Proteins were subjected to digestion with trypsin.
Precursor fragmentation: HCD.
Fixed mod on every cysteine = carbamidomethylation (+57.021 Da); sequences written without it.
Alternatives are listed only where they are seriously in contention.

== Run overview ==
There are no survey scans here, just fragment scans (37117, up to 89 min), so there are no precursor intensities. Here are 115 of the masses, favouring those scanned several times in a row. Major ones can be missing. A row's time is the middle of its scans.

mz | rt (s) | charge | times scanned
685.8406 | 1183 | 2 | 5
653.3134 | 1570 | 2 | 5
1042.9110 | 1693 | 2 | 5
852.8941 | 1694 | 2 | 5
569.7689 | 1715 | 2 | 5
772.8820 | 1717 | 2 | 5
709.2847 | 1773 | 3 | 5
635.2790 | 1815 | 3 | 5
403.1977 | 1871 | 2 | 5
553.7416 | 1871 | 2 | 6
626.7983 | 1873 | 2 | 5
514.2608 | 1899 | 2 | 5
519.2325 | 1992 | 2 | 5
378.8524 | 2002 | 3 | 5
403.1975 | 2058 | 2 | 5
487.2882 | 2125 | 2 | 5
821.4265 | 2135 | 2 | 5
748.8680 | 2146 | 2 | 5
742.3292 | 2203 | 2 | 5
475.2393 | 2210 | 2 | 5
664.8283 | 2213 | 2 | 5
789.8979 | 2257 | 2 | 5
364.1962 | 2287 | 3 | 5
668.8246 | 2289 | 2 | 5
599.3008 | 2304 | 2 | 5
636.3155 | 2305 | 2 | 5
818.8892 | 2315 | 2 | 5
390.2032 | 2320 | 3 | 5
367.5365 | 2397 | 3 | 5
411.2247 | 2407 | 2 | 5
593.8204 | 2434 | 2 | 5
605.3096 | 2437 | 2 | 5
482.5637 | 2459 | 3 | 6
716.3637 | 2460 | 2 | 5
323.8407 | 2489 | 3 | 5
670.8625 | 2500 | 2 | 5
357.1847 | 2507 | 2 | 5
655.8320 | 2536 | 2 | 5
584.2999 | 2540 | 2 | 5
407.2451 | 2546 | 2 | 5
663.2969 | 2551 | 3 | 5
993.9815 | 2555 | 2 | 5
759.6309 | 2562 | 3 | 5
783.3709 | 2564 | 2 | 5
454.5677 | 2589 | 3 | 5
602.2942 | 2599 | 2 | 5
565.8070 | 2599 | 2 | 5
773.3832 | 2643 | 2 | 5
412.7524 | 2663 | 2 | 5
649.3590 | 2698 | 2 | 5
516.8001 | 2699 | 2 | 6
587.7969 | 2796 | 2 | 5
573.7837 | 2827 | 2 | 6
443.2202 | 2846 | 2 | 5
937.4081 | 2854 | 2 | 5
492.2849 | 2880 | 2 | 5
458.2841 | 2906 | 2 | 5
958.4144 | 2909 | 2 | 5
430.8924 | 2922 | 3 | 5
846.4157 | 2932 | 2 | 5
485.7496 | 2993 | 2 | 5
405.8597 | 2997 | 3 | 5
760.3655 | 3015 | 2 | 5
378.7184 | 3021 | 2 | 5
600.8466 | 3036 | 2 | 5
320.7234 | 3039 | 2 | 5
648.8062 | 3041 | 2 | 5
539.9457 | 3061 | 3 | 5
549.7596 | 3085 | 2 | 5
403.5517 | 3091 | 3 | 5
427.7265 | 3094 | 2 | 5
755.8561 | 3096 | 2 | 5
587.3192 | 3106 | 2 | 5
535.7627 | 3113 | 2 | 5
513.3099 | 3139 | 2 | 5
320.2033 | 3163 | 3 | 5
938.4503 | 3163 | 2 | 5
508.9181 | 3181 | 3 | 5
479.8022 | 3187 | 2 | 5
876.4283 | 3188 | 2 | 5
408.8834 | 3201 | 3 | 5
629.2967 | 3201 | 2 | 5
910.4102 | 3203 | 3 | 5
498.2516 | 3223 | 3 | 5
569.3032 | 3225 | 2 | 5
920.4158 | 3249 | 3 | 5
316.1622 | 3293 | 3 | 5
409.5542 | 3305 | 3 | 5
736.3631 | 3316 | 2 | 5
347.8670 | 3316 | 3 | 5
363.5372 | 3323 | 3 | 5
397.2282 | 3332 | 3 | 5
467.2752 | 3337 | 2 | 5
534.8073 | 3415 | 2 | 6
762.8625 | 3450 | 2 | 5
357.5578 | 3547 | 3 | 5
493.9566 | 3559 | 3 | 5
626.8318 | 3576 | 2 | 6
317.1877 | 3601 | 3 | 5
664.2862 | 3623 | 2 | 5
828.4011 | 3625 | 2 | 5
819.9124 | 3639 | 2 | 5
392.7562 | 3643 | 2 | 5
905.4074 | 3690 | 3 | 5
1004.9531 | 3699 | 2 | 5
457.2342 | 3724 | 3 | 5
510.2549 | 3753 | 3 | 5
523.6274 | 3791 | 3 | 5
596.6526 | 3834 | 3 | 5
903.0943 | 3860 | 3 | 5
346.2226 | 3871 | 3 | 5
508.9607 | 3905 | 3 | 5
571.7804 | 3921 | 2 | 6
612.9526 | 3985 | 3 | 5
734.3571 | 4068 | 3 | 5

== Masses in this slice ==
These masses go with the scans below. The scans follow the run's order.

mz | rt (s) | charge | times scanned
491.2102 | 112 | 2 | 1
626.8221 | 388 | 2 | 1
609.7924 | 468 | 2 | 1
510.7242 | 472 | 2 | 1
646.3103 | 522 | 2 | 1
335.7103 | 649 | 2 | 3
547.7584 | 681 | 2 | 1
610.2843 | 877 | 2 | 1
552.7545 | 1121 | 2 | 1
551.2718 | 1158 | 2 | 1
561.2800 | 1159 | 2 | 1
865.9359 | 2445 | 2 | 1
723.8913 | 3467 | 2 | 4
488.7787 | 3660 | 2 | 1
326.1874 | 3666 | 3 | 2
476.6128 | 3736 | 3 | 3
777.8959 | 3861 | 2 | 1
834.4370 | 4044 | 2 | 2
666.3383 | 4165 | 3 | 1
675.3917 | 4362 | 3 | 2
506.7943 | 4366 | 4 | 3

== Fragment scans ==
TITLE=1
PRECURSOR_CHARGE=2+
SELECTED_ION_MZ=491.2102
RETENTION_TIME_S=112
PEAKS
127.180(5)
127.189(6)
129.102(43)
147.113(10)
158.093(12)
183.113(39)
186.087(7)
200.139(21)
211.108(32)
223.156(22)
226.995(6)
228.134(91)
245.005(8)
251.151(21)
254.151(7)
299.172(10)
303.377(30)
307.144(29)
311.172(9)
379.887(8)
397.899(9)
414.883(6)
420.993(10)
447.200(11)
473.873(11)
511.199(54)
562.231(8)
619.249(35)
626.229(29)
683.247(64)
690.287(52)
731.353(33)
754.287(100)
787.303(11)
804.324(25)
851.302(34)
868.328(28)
Possible identities:
1) LNAGN[+0.9840]GM[+15.9949]CK (50%)
2) INAGN[+0.9840]GM[+15.9949]CK (50%)
The I/L forms fit the peaks equally well.
Ion assignments (top candidate): 129.102 is y_1-18, 147.113 is y_1, 158.093 is NA-28 internal, 186.087 is NA internal, 200.139 is a_2, 211.108 is b_2-17, 228.134 is b_2, 299.172 is b_3, 307.144 is y_2, 447.200 is y_4-64, 511.199 is y_4, 562.231 is y_5-64, 619.249 is y_6-64, 626.229 is y_5, 683.247 is y_6, 690.287 is y_7-64, 754.287 is y_7, 851.302 is y_8-17, 868.328 is y_8

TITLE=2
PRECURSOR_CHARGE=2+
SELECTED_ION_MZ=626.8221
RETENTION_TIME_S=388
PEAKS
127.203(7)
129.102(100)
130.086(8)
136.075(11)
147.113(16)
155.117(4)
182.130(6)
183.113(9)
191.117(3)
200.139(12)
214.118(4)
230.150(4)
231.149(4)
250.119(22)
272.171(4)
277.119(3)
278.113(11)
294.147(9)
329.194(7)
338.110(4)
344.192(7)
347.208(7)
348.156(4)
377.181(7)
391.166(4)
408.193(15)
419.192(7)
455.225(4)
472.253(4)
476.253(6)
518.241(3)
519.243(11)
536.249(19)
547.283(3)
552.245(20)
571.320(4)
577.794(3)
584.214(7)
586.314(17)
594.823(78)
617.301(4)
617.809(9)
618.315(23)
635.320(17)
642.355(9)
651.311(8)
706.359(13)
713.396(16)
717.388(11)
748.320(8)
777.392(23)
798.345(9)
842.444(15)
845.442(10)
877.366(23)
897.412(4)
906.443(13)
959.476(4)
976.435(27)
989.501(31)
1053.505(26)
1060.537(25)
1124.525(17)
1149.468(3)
Possible identities:
1) KAFEAAVQNM[+15.9949]K (99%)
Ion assignments: 129.102 is y_1-18, 130.086 is y_1-17, 147.113 is y_1, 182.130 is b_2-18, 183.113 is b_2-17, 200.139 is b_2, 230.150 is y_2-64, 277.119 is y_2-17, 294.147 is y_2, 329.194 is b_3-18, 344.192 is y_3-64, 347.208 is b_3, 348.156 is AFE internal, 391.166 is y_3-17, 408.193 is y_3, 419.192 is AFEA internal, 472.253 is y_4-64, 476.253 is b_4, 518.241 is y_9-18^2+, 536.249 is y_4, 547.283 is b_5, 571.320 is y_5-64, 594.823 is precursor-64^2+, 617.809 is precursor-18^2+, 618.315 is b_6, 635.320 is y_5, 642.355 is y_6-64, 706.359 is y_6, 713.396 is y_7-64, 717.388 is b_7, 777.392 is y_7, 845.442 is b_8, 906.443 is y_8, 959.476 is b_9, 989.501 is y_9-64, 1053.505 is y_9, 1060.537 is y_10-64, 1124.525 is y_10
Another precursor seems to contribute: NYVENDAGSER (2+), giving 278.113 is b_2, 377.181 is b_3, 748.320 is y_7, 877.366 is y_8, 976.435 is y_9

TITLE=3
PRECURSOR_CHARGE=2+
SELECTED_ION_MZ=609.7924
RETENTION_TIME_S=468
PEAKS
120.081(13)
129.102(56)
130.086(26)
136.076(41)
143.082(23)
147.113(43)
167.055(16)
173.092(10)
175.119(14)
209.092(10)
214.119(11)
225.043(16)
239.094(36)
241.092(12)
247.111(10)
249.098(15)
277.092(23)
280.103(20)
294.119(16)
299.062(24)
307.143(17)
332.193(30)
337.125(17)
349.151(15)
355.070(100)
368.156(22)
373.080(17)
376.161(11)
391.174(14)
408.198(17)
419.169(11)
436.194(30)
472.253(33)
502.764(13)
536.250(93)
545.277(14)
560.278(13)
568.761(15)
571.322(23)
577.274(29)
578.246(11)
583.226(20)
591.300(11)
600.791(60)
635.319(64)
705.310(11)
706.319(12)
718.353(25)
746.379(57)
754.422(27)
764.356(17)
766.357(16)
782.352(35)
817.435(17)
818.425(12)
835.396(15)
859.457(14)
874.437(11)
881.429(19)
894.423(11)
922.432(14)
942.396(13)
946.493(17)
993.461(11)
Possible identities:
1) QPASAESQLCK (98%)
Ion assignments: 129.102 is y_1-18, 130.086 is y_1-17, 147.113 is y_1, 209.092 is b_2-17, 307.143 is y_2, 600.791 is precursor-18^2+, 635.319 is y_5, 764.356 is y_6, 835.396 is y_7, 894.423 is b_9-18, 922.432 is y_8, 993.461 is y_9

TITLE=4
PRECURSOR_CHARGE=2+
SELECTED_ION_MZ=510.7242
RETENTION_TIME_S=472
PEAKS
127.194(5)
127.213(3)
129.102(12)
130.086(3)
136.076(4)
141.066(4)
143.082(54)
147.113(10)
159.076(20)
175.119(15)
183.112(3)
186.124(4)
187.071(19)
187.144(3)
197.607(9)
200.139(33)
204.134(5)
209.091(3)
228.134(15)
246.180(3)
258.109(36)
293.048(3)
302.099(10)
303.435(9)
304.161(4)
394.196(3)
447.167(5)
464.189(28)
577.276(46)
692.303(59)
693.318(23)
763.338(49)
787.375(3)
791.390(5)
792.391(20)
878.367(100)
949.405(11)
Possible identities:
1) AADADLCER (99%)
Ion assignments: 143.082 is b_2, 159.076 is AD-28 internal, 175.119 is y_1, 187.071 is AD internal, 258.109 is b_3, 302.099 is DAD internal, 304.161 is y_2, 447.167 is y_3-17, 464.189 is y_3, 577.276 is y_4, 692.303 is y_5, 763.338 is y_6, 878.367 is y_7, 949.405 is y_8

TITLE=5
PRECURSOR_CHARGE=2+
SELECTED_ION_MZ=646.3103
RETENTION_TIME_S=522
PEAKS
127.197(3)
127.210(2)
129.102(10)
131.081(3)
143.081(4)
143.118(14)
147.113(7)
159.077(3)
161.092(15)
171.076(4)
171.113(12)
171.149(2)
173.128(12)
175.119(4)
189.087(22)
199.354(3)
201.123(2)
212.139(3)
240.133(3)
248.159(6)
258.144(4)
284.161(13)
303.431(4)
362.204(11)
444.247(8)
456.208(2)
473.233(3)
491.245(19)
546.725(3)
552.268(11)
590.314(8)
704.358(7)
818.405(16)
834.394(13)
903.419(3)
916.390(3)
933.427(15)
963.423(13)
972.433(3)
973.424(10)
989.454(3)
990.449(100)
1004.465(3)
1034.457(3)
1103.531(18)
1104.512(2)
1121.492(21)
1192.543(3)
Possible identities:
1) TSIGDNNVENTK (99%)
Ion assignments: 129.102 is y_1-18, 143.118 is IG-28 internal, 147.113 is y_1, 161.092 is a_2, 171.076 is b_2-18, 171.113 is IG internal, 173.128 is SI-28 internal, 189.087 is b_2, 201.123 is SI internal, 240.133 is SIG-18 internal, 248.159 is y_2, 258.144 is SIG internal, 284.161 is b_3-18, 362.204 is y_3, 456.208 is b_5-18, 473.233 is y_4-18, 491.245 is y_4, 552.268 is y_10^2+, 590.314 is y_5, 704.358 is y_6, 818.405 is y_7, 933.427 is y_8, 972.433 is y_9-18, 973.424 is y_9-17, 990.449 is y_9, 1103.531 is y_10

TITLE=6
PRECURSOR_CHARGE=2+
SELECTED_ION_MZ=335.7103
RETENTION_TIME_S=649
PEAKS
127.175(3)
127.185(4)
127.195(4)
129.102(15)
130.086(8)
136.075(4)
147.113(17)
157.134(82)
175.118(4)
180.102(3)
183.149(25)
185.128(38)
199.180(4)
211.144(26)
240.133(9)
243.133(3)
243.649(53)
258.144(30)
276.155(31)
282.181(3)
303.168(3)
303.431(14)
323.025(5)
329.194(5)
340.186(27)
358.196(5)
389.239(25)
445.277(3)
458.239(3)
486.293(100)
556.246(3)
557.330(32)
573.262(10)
Possible identities: unassigned

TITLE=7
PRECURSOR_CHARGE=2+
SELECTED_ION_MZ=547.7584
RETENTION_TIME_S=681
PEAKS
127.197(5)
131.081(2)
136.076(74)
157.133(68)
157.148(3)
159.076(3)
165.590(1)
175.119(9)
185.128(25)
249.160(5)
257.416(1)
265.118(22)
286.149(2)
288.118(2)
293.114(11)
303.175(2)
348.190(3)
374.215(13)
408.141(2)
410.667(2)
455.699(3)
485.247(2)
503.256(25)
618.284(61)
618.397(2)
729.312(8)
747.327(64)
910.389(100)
Possible identities:
1) ALYEDEAQR (99%)
Ion assignments: 136.076 is Imm-Y, 157.133 is a_2, 175.119 is y_1, 185.128 is b_2, 265.118 is YE-28 internal, 286.149 is y_2-17, 293.114 is YE internal, 303.175 is y_2, 348.190 is b_3, 374.215 is y_3, 408.141 is YED internal, 455.699 is y_7^2+, 485.247 is y_4-18, 503.256 is y_4, 618.284 is y_5, 729.312 is y_6-18, 747.327 is y_6, 910.389 is y_7

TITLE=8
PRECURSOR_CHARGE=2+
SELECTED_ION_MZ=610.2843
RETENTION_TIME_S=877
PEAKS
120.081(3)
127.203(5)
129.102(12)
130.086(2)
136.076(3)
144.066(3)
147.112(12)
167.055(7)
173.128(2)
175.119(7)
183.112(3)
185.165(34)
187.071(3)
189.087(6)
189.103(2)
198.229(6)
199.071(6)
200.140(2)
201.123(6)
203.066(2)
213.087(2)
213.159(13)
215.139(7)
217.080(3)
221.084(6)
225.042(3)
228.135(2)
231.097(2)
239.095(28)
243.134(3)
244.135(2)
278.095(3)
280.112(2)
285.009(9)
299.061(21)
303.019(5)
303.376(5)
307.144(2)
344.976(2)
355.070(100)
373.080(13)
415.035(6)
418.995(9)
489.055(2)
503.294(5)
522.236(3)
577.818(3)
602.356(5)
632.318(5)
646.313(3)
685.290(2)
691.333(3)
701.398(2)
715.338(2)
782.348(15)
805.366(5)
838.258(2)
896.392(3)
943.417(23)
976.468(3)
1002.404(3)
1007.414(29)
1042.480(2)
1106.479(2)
Possible identities:
1) IVSDNYM[+15.9949]YAK (90%)
Ion assignments: 129.102 is y_1-18, 130.086 is y_1-17, 136.076 is Imm-Y, 147.112 is y_1, 185.165 is a_2, 200.140 is y_2-18, 201.123 is y_2-17, 213.159 is b_2, 943.417 is y_8-64, 1007.414 is y_8, 1042.480 is y_9-64, 1106.479 is y_9

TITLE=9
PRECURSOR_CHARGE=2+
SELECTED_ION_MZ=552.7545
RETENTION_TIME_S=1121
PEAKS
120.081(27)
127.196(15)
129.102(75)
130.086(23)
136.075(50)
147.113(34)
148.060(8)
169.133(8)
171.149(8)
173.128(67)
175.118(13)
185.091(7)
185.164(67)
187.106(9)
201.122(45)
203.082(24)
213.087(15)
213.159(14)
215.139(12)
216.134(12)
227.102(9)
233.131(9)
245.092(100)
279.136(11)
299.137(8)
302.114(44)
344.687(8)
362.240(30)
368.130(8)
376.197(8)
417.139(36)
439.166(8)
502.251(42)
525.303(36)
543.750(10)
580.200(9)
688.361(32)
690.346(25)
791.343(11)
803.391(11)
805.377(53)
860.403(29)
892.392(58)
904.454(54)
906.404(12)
Possible identities:
1) FN[-17.0265]GDYYSKK (75%)
2) none of these (25%)
Ion assignments: 120.081 is Imm-F, 129.102 is y_1-18, 130.086 is y_1-17, 136.075 is Imm-Y, 147.113 is y_1, 216.134 is SK internal, 245.092 is b_2, 302.114 is b_3, 344.687 is y_5^2+, 362.240 is y_3, 417.139 is b_4, 525.303 is y_4, 543.750 is precursor-18^2+, 580.200 is b_5, 688.361 is y_5, 803.391 is y_6

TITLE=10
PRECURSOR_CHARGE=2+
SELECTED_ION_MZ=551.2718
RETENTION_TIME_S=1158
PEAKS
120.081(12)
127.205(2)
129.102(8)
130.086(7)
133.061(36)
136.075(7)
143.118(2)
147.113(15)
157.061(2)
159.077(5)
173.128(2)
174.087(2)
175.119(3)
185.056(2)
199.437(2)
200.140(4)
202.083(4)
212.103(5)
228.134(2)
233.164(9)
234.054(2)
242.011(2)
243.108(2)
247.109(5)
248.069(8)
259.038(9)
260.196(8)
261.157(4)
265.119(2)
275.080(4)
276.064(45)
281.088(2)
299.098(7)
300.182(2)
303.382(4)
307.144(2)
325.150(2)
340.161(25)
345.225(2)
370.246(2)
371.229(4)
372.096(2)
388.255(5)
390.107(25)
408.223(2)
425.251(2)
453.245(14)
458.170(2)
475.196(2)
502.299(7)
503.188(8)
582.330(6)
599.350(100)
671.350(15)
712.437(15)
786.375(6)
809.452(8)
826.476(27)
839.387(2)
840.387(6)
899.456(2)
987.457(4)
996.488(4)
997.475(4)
Possible identities:
1) DCNLPNQIK (99%)
Ion assignments: 129.102 is y_1-18, 130.086 is y_1-17, 147.113 is y_1, 200.140 is NL-28 internal, 212.103 is PN internal, 228.134 is NL internal, 243.108 is NQ internal, 248.069 is a_2, 260.196 is y_2, 275.080 is CN internal, 276.064 is b_2, 300.182 is y_5^2+, 340.161 is PNQ internal, 370.246 is y_3-18, 371.229 is y_3-17, 372.096 is b_3-18, 388.255 is y_3, 390.107 is b_3, 453.245 is LPNQ internal, 475.196 is a_4, 502.299 is y_4, 503.188 is b_4, 582.330 is y_5-17, 599.350 is y_5, 712.437 is y_6, 809.452 is y_7-17, 826.476 is y_7

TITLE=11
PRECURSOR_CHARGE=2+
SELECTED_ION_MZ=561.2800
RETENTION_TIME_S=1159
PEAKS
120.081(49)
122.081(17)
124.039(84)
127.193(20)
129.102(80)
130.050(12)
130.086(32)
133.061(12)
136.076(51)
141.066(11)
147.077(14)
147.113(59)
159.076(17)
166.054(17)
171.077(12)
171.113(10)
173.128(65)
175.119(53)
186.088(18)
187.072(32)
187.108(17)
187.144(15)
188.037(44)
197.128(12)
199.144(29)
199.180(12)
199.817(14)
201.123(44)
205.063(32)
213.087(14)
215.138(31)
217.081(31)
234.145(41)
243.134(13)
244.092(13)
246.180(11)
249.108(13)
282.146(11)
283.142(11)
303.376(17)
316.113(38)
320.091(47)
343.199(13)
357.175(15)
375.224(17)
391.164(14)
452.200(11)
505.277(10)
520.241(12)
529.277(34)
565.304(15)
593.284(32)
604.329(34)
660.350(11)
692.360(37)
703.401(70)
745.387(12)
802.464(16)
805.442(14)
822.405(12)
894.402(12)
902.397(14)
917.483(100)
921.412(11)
Possible identities:
1) GM[+15.9949]DVVQEISK (99%)
Ion assignments: 129.102 is y_1-18, 130.086 is y_1-17, 141.066 is b_2-64, 147.113 is y_1, 205.063 is b_2, 234.145 is y_2, 320.091 is b_3, 343.199 is y_6-18^2+, 357.175 is VQE internal, 529.277 is precursor-64^2+, 604.329 is y_5, 703.401 is y_6, 802.464 is y_7, 917.483 is y_8

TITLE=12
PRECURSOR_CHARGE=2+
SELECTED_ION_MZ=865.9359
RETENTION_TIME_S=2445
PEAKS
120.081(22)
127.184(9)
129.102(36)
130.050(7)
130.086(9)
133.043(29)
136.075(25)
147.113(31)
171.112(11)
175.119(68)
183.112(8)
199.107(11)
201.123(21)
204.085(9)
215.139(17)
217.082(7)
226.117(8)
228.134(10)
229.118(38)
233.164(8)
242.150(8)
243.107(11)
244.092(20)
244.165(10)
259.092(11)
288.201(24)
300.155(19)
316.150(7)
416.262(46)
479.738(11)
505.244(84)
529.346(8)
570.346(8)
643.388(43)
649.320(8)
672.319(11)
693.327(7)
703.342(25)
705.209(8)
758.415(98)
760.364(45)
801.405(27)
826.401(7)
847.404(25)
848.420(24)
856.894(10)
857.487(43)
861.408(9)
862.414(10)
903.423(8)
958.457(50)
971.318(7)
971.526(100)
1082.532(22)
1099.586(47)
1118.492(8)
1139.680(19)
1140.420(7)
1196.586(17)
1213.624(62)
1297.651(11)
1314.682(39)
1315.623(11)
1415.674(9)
Possible identities:
1) IDSTTNQNVDNLQIR (99%)
Ion assignments: 175.119 is y_1, 201.123 is a_2, 228.134 is NL internal, 229.118 is b_2, 242.150 is LQ internal, 243.107 is NQ internal, 288.201 is y_2, 316.150 is b_3, 416.262 is y_3, 529.346 is y_4, 643.388 is y_5, 758.415 is y_6, 857.487 is y_7, 971.526 is y_8, 1099.586 is y_9, 1213.624 is y_10, 1297.651 is y_11-17, 1314.682 is y_11, 1315.623 is b_12

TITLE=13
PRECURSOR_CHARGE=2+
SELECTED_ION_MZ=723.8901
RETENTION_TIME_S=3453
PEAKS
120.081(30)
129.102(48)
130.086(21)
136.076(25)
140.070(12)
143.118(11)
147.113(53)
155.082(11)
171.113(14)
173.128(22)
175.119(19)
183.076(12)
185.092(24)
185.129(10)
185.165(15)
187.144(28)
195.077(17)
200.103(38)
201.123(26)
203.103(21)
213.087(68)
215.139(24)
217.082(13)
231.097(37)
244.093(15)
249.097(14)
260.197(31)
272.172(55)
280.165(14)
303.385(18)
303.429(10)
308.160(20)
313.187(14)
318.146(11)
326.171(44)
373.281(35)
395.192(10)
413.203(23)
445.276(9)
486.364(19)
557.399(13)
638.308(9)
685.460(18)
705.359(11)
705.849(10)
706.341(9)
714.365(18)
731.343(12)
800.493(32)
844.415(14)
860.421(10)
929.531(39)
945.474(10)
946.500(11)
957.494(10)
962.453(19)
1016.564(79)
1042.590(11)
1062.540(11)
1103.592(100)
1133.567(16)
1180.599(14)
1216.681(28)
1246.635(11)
Possible identities:
1) ETLSSEDQALLLK (99%)
Ion assignments: 129.102 is y_1-18, 130.086 is y_1-17, 147.113 is y_1, 173.128 is LS-28 internal, 185.129 is AL internal, 187.144 is TL-28 internal, 200.103 is QA internal, 201.123 is LS internal, 203.103 is a_2, 213.087 is b_2-18, 215.139 is TL internal, 217.082 is SE internal, 231.097 is b_2, 244.093 is DQ internal, 260.197 is y_2, 313.187 is QAL internal, 326.171 is b_3-18, 373.281 is y_3, 413.203 is b_4-18, 486.364 is y_4, 557.399 is y_5, 685.460 is y_6, 800.493 is y_7, 929.531 is y_8, 1016.564 is y_9, 1103.592 is y_10, 1216.681 is y_11

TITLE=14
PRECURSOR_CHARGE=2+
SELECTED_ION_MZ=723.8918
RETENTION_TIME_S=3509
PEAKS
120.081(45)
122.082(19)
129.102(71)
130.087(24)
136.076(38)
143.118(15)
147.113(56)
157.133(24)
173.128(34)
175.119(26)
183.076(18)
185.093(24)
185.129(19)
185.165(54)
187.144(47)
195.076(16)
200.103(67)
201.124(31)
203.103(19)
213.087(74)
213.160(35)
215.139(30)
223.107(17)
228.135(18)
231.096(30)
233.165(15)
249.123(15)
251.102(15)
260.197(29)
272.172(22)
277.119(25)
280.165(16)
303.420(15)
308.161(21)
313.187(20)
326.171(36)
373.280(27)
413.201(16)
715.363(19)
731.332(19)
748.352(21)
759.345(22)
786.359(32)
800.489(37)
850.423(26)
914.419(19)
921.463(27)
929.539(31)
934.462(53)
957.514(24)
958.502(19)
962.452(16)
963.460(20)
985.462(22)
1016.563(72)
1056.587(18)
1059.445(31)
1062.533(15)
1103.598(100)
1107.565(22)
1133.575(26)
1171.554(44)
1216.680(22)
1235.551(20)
The same precursor as scan 13. The peaks in common include that scan's y_1, y_2, y_3, y_7, y_8, y_9, y_10 and y_11.
Possible identities:
1) ETLSSEDQALLLK (99%)
Ion assignments: 129.102 is y_1-18, 130.087 is y_1-17, 147.113 is y_1, 203.103 is a_2, 213.087 is b_2-18, 231.096 is b_2, 260.197 is y_2, 313.187 is QAL internal, 326.171 is b_3-18, 373.280 is y_3, 413.201 is b_4-18, 800.489 is y_7, 929.539 is y_8, 1016.563 is y_9, 1103.598 is y_10, 1216.680 is y_11
Another precursor seems to contribute: IVSYAQGFM[+15.9949]LM[+15.9949]R (2+), giving 175.119 is y_1, 213.160 is b_2, 786.359 is y_6, 914.419 is y_7, 985.462 is y_8, 1235.551 is y_10

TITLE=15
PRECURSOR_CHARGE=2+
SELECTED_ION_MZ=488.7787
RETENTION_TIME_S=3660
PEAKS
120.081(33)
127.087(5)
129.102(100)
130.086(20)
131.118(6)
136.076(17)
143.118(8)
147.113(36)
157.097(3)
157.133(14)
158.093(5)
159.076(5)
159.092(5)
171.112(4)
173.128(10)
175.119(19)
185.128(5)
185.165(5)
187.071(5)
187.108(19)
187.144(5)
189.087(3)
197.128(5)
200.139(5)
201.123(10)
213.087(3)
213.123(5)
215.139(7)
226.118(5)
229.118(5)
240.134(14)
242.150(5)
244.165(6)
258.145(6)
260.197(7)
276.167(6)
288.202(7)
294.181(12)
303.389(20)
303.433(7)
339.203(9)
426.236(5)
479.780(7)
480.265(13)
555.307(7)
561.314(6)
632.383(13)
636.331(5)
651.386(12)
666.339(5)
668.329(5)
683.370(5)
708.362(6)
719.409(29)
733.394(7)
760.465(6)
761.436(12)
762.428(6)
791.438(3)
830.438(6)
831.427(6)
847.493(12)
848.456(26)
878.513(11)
Possible identities:
1) KESPLQFK (99%)
Ion assignments: 120.081 is Imm-F, 129.102 is y_1-18, 130.086 is y_1-17, 147.113 is y_1, 240.134 is b_2-18, 258.145 is b_2, 294.181 is y_2, 339.203 is PLQ internal, 426.236 is SPLQ internal, 479.780 is precursor-18^2+, 480.265 is precursor-17^2+, 555.307 is b_5, 632.383 is y_5, 666.339 is b_6-17, 683.370 is b_6, 719.409 is y_6, 830.438 is b_7, 831.427 is y_7-17, 848.456 is y_7

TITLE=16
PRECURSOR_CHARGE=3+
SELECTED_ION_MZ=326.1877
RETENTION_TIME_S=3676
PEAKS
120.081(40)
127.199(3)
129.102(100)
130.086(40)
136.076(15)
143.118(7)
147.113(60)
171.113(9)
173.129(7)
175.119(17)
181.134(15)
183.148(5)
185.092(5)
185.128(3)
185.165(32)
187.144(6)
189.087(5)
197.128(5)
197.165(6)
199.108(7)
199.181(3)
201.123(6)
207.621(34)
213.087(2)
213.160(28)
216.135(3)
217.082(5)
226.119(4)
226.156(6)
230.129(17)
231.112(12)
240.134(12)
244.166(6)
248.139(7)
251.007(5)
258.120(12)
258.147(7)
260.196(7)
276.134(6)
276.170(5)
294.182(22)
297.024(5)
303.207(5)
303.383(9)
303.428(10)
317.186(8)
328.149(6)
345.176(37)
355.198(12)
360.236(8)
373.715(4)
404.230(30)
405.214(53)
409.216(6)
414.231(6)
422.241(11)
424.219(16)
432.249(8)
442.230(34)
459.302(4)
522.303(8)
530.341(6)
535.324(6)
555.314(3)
Same neutral mass as scan 15, at another charge and at about the same time. Recurring here: that scan's b_2, b_5, y_1 and y_2.
Possible identities:
1) KESPLQFK (99%)
Ion assignments: 120.081 is Imm-F, 129.102 is y_1-18, 130.086 is y_1-17, 147.113 is y_1, 240.134 is b_2-18, 258.147 is b_2, 276.170 is y_2-18, 294.182 is y_2, 317.186 is a_3, 328.149 is b_3-17, 345.176 is b_3, 404.230 is y_3-18, 405.214 is y_3-17, 422.241 is y_3, 424.219 is b_4-18, 442.230 is b_4, 535.324 is y_4, 555.314 is b_5

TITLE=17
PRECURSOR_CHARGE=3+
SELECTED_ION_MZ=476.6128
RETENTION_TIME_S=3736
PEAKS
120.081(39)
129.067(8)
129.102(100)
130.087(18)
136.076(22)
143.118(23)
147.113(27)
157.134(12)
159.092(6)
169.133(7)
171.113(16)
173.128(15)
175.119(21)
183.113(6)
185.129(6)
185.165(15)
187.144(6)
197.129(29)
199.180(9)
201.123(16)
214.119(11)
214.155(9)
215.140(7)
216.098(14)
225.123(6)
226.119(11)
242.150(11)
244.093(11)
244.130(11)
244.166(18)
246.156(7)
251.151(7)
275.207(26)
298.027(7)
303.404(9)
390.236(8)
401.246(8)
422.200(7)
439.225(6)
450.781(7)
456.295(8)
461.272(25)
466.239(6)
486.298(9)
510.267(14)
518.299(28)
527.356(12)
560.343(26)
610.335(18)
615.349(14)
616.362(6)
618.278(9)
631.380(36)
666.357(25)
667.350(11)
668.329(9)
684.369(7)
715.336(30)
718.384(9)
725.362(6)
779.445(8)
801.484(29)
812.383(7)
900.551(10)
Possible identities:
1) QLNTAVGLAVADKK (99%)
Ion assignments: 129.102 is y_1-18, 130.087 is y_1-17, 147.113 is y_1, 214.155 is a_2, 225.123 is b_2-17, 242.150 is b_2, 275.207 is y_2, 390.236 is y_3, 401.246 is y_8^2+, 450.781 is y_9^2+, 461.272 is y_4, 486.298 is y_10^2+, 510.267 is b_5-18, 560.343 is y_5, 631.380 is y_6, 666.357 is b_7-18, 667.350 is b_7-17, 684.369 is b_7, 779.445 is b_8-18, 801.484 is y_8, 900.551 is y_9

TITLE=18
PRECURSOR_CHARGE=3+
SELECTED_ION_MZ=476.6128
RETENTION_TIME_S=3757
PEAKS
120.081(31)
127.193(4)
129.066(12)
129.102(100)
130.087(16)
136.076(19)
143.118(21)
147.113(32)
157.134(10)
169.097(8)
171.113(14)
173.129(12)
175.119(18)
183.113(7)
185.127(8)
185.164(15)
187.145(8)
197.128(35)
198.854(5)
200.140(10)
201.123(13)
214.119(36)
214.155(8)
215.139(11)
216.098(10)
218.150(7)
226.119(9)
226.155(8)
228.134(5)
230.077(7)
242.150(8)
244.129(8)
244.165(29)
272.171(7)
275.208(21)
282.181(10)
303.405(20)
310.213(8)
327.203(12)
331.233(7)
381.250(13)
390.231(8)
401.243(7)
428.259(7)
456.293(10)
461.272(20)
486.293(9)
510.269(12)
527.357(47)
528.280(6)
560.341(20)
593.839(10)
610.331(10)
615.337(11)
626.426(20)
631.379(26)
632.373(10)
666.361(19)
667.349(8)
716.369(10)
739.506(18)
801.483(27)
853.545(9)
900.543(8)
The same precursor as scan 17 and at about the same time. Recurring here: scan 17's y_3, y_4, y_5, y_6, y_8, y_8^2+, y_9 and y_10^2+.
Possible identities:
1) QLNTAVGLAVADKK (99%)
Ion assignments: 129.102 is y_1-18, 130.087 is y_1-17, 147.113 is y_1, 214.155 is a_2, 228.134 is AVG internal, 242.150 is b_2, 275.208 is y_2, 390.231 is y_3, 401.243 is y_8^2+, 461.272 is y_4, 486.293 is y_10^2+, 510.269 is b_5-18, 528.280 is b_5, 560.341 is y_5, 593.839 is y_12^2+, 631.379 is y_6, 666.361 is b_7-18, 667.349 is b_7-17, 801.483 is y_8, 900.543 is y_9

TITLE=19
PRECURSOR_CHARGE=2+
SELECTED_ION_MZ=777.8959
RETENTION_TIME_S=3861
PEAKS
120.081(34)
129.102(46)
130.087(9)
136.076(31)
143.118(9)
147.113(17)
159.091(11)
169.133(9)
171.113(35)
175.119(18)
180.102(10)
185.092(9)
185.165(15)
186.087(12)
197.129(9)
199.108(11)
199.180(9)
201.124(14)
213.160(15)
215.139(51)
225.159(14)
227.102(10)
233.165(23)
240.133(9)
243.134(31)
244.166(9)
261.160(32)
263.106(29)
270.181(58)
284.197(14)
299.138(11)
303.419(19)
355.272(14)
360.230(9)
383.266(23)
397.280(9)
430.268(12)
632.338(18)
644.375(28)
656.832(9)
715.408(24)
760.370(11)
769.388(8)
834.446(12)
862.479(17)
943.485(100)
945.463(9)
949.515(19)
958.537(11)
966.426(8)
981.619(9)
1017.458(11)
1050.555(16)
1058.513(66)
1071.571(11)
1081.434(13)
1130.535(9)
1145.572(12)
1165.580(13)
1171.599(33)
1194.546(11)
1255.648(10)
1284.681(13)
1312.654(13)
Possible identities:
1) LEFDTSFAPNTGKK (99%)
Ion assignments: 120.081 is Imm-F, 129.102 is y_1-18, 130.087 is y_1-17, 147.113 is y_1, 215.139 is a_2, 243.134 is b_2, 644.375 is y_6, 656.832 is y_12^2+, 715.408 is y_7, 769.388 is precursor-17^2+, 862.479 is y_8, 949.515 is y_9, 1050.555 is y_10, 1165.580 is y_11, 1312.654 is y_12

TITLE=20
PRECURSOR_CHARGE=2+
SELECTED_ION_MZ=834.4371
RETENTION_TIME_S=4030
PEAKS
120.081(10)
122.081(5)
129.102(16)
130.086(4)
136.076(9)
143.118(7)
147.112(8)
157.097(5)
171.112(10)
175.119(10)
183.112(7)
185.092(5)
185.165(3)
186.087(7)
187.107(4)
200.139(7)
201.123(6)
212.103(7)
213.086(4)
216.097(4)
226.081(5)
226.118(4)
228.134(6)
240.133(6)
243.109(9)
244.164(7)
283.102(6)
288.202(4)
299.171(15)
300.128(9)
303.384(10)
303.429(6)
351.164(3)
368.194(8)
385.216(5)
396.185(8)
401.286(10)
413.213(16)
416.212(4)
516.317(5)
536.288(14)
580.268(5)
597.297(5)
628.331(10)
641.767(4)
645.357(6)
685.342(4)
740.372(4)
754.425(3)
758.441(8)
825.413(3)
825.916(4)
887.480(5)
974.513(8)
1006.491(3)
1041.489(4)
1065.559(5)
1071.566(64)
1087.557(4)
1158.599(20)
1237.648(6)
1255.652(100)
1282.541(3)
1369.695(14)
Possible identities:
1) LGQNPSPSELEDLIR (99%)
Ion assignments: 143.118 is a_2, 157.097 is PS-28 internal, 171.112 is b_2, 175.119 is y_1, 185.092 is PS internal, 186.087 is GQ internal, 212.103 is NP internal, 243.109 is QN internal, 288.202 is y_2, 299.171 is b_3, 300.128 is GQN internal, 385.216 is a_4, 396.185 is b_4-17, 401.286 is y_3, 413.213 is b_4, 516.317 is y_4, 536.288 is y_9^2+, 580.268 is b_6-17, 597.297 is b_6, 628.331 is y_11^2+, 645.357 is y_5, 740.372 is y_13-18^2+, 758.441 is y_6, 825.916 is precursor-17^2+, 887.480 is y_7, 974.513 is y_8, 1006.491 is b_10-17, 1071.566 is y_9, 1158.599 is y_10, 1237.648 is y_11-18, 1255.652 is y_11, 1369.695 is y_12

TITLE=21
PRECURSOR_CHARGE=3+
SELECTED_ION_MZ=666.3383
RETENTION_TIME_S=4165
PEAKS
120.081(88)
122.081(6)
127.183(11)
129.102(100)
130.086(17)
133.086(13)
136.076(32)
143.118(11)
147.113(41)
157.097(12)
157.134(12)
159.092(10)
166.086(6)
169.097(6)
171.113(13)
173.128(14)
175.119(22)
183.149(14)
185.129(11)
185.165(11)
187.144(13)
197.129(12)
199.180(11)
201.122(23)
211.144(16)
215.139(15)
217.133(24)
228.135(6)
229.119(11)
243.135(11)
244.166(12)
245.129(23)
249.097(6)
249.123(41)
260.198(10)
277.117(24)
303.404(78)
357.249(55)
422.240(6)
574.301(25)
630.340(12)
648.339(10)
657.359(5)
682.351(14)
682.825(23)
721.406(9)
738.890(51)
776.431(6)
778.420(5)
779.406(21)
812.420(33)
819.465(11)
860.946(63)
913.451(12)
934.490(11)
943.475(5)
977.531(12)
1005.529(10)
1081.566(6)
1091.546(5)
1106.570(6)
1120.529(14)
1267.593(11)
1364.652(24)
Possible identities:
1) FEPFITRYPTDSADPLK (99%)
Ion assignments: 120.081 is Imm-F, 129.102 is y_1-18, 130.086 is y_1-17, 136.076 is Imm-Y, 147.113 is y_1, 249.123 is a_2, 260.198 is y_2, 277.117 is b_2, 357.249 is y_3, 574.301 is y_15^3+, 630.340 is y_6, 682.351 is y_12^2+, 738.890 is y_13^2+, 778.420 is PFITRY internal, 812.420 is y_14^2+, 860.946 is y_15^2+, 943.475 is y_9

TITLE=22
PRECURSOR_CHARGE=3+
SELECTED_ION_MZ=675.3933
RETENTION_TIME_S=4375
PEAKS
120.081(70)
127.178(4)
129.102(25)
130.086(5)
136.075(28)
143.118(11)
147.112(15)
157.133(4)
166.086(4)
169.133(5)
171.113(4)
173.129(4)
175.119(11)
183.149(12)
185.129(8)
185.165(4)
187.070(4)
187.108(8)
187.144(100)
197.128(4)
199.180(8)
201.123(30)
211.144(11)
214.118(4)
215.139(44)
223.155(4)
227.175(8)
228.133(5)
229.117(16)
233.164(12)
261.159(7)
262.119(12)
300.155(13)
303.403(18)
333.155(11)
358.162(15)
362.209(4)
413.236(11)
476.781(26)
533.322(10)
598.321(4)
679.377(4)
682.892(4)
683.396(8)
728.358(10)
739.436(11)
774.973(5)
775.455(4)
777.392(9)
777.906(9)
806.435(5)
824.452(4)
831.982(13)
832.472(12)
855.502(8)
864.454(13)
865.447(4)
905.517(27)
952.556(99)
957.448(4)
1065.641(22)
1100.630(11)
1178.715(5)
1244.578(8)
Possible identities:
1) TLFNALDAILPPERPTKK (99%)
Ion assignments: 120.081 is Imm-F, 129.102 is y_1-18, 130.086 is y_1-17, 147.112 is y_1, 157.133 is AL-28 internal, 183.149 is LP-28 internal, 185.129 is AL internal, 187.070 is DA internal, 187.144 is a_2, 197.128 is b_2-18, 199.180 is IL-28 internal, 201.123 is LD-28 internal, 211.144 is LP internal, 215.139 is b_2, 227.175 is IL internal, 229.117 is LD internal, 233.164 is LF-28 internal, 261.159 is LF internal, 262.119 is FN internal, 300.155 is ALD internal, 333.155 is FNA internal, 362.209 is b_3, 413.236 is LDAI internal, 476.781 is y_8^2+, 533.322 is y_9^2+, 682.892 is y_12^2+, 739.436 is y_13^2+, 831.982 is y_15^2+, 855.502 is y_7, 905.517 is y_16^2+, 952.556 is y_8, 1065.641 is y_9, 1178.715 is y_10

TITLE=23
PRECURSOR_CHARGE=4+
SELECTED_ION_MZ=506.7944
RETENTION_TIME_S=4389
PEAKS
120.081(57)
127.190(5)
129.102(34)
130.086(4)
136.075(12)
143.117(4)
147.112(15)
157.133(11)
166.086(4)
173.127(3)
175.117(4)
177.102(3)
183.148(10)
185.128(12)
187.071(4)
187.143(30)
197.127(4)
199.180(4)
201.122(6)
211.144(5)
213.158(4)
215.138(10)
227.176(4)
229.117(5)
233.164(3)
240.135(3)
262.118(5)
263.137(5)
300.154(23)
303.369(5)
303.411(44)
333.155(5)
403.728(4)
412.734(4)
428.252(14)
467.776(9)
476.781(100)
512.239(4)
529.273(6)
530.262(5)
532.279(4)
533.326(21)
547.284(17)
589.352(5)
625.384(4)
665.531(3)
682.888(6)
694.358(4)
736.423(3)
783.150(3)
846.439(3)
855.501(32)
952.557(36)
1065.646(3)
The same neutral mass as scan 22, at another charge and at about the same time. Recurring here: scan 22's b_2, y_1, y_7, y_8, y_8^2+, y_9, y_9^2+ and y_12^2+.
Possible identities:
1) TLFNALDAILPPERPTKK (99%)
Ion assignments: 120.081 is Imm-F, 129.102 is y_1-18, 130.086 is y_1-17, 147.112 is y_1, 157.133 is AL-28 internal, 183.148 is LP-28 internal, 185.128 is AL internal, 187.071 is DA internal, 187.143 is a_2, 197.127 is b_2-18, 199.180 is IL-28 internal, 201.122 is LD-28 internal, 211.144 is LP internal, 215.138 is b_2, 227.176 is IL internal, 229.117 is LD internal, 262.118 is FN internal, 300.154 is ALD internal, 333.155 is FNA internal, 428.252 is y_7^2+, 467.776 is y_8-18^2+, 476.781 is y_8^2+, 529.273 is b_5-18, 530.262 is b_5-17, 533.326 is y_9^2+, 547.284 is b_5, 625.384 is y_11^2+, 682.888 is y_12^2+, 846.439 is b_8, 855.501 is y_7, 952.557 is y_8, 1065.646 is y_9

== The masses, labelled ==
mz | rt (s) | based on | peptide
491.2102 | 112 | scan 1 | LNAGN[+0.9840]GM[+15.9949]CK (I or L uncertain)
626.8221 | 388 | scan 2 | KAFEAAVQNM[+15.9949]K
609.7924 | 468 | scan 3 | QPASAESQLCK
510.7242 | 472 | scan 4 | AADADLCER
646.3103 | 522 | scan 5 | TSIGDNNVENTK
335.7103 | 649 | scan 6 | unlabelled
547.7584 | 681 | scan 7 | ALYEDEAQR
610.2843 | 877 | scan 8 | IVSDNYM[+15.9949]YAK
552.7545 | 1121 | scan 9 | FN[-17.0265]GDYYSKK (uncertain)
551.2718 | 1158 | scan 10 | DCNLPNQIK
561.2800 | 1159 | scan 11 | GM[+15.9949]DVVQEISK
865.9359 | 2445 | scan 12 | IDSTTNQNVDNLQIR
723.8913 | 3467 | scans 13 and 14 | ETLSSEDQALLLK
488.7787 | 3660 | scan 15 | KESPLQFK
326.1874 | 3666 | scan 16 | KESPLQFK
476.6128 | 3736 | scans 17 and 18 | QLNTAVGLAVADKK
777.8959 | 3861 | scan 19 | LEFDTSFAPNTGKK
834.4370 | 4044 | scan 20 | LGQNPSPSELEDLIR
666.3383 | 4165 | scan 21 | FEPFITRYPTDSADPLK
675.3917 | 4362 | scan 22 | TLFNALDAILPPERPTKK
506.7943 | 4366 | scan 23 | TLFNALDAILPPERPTKK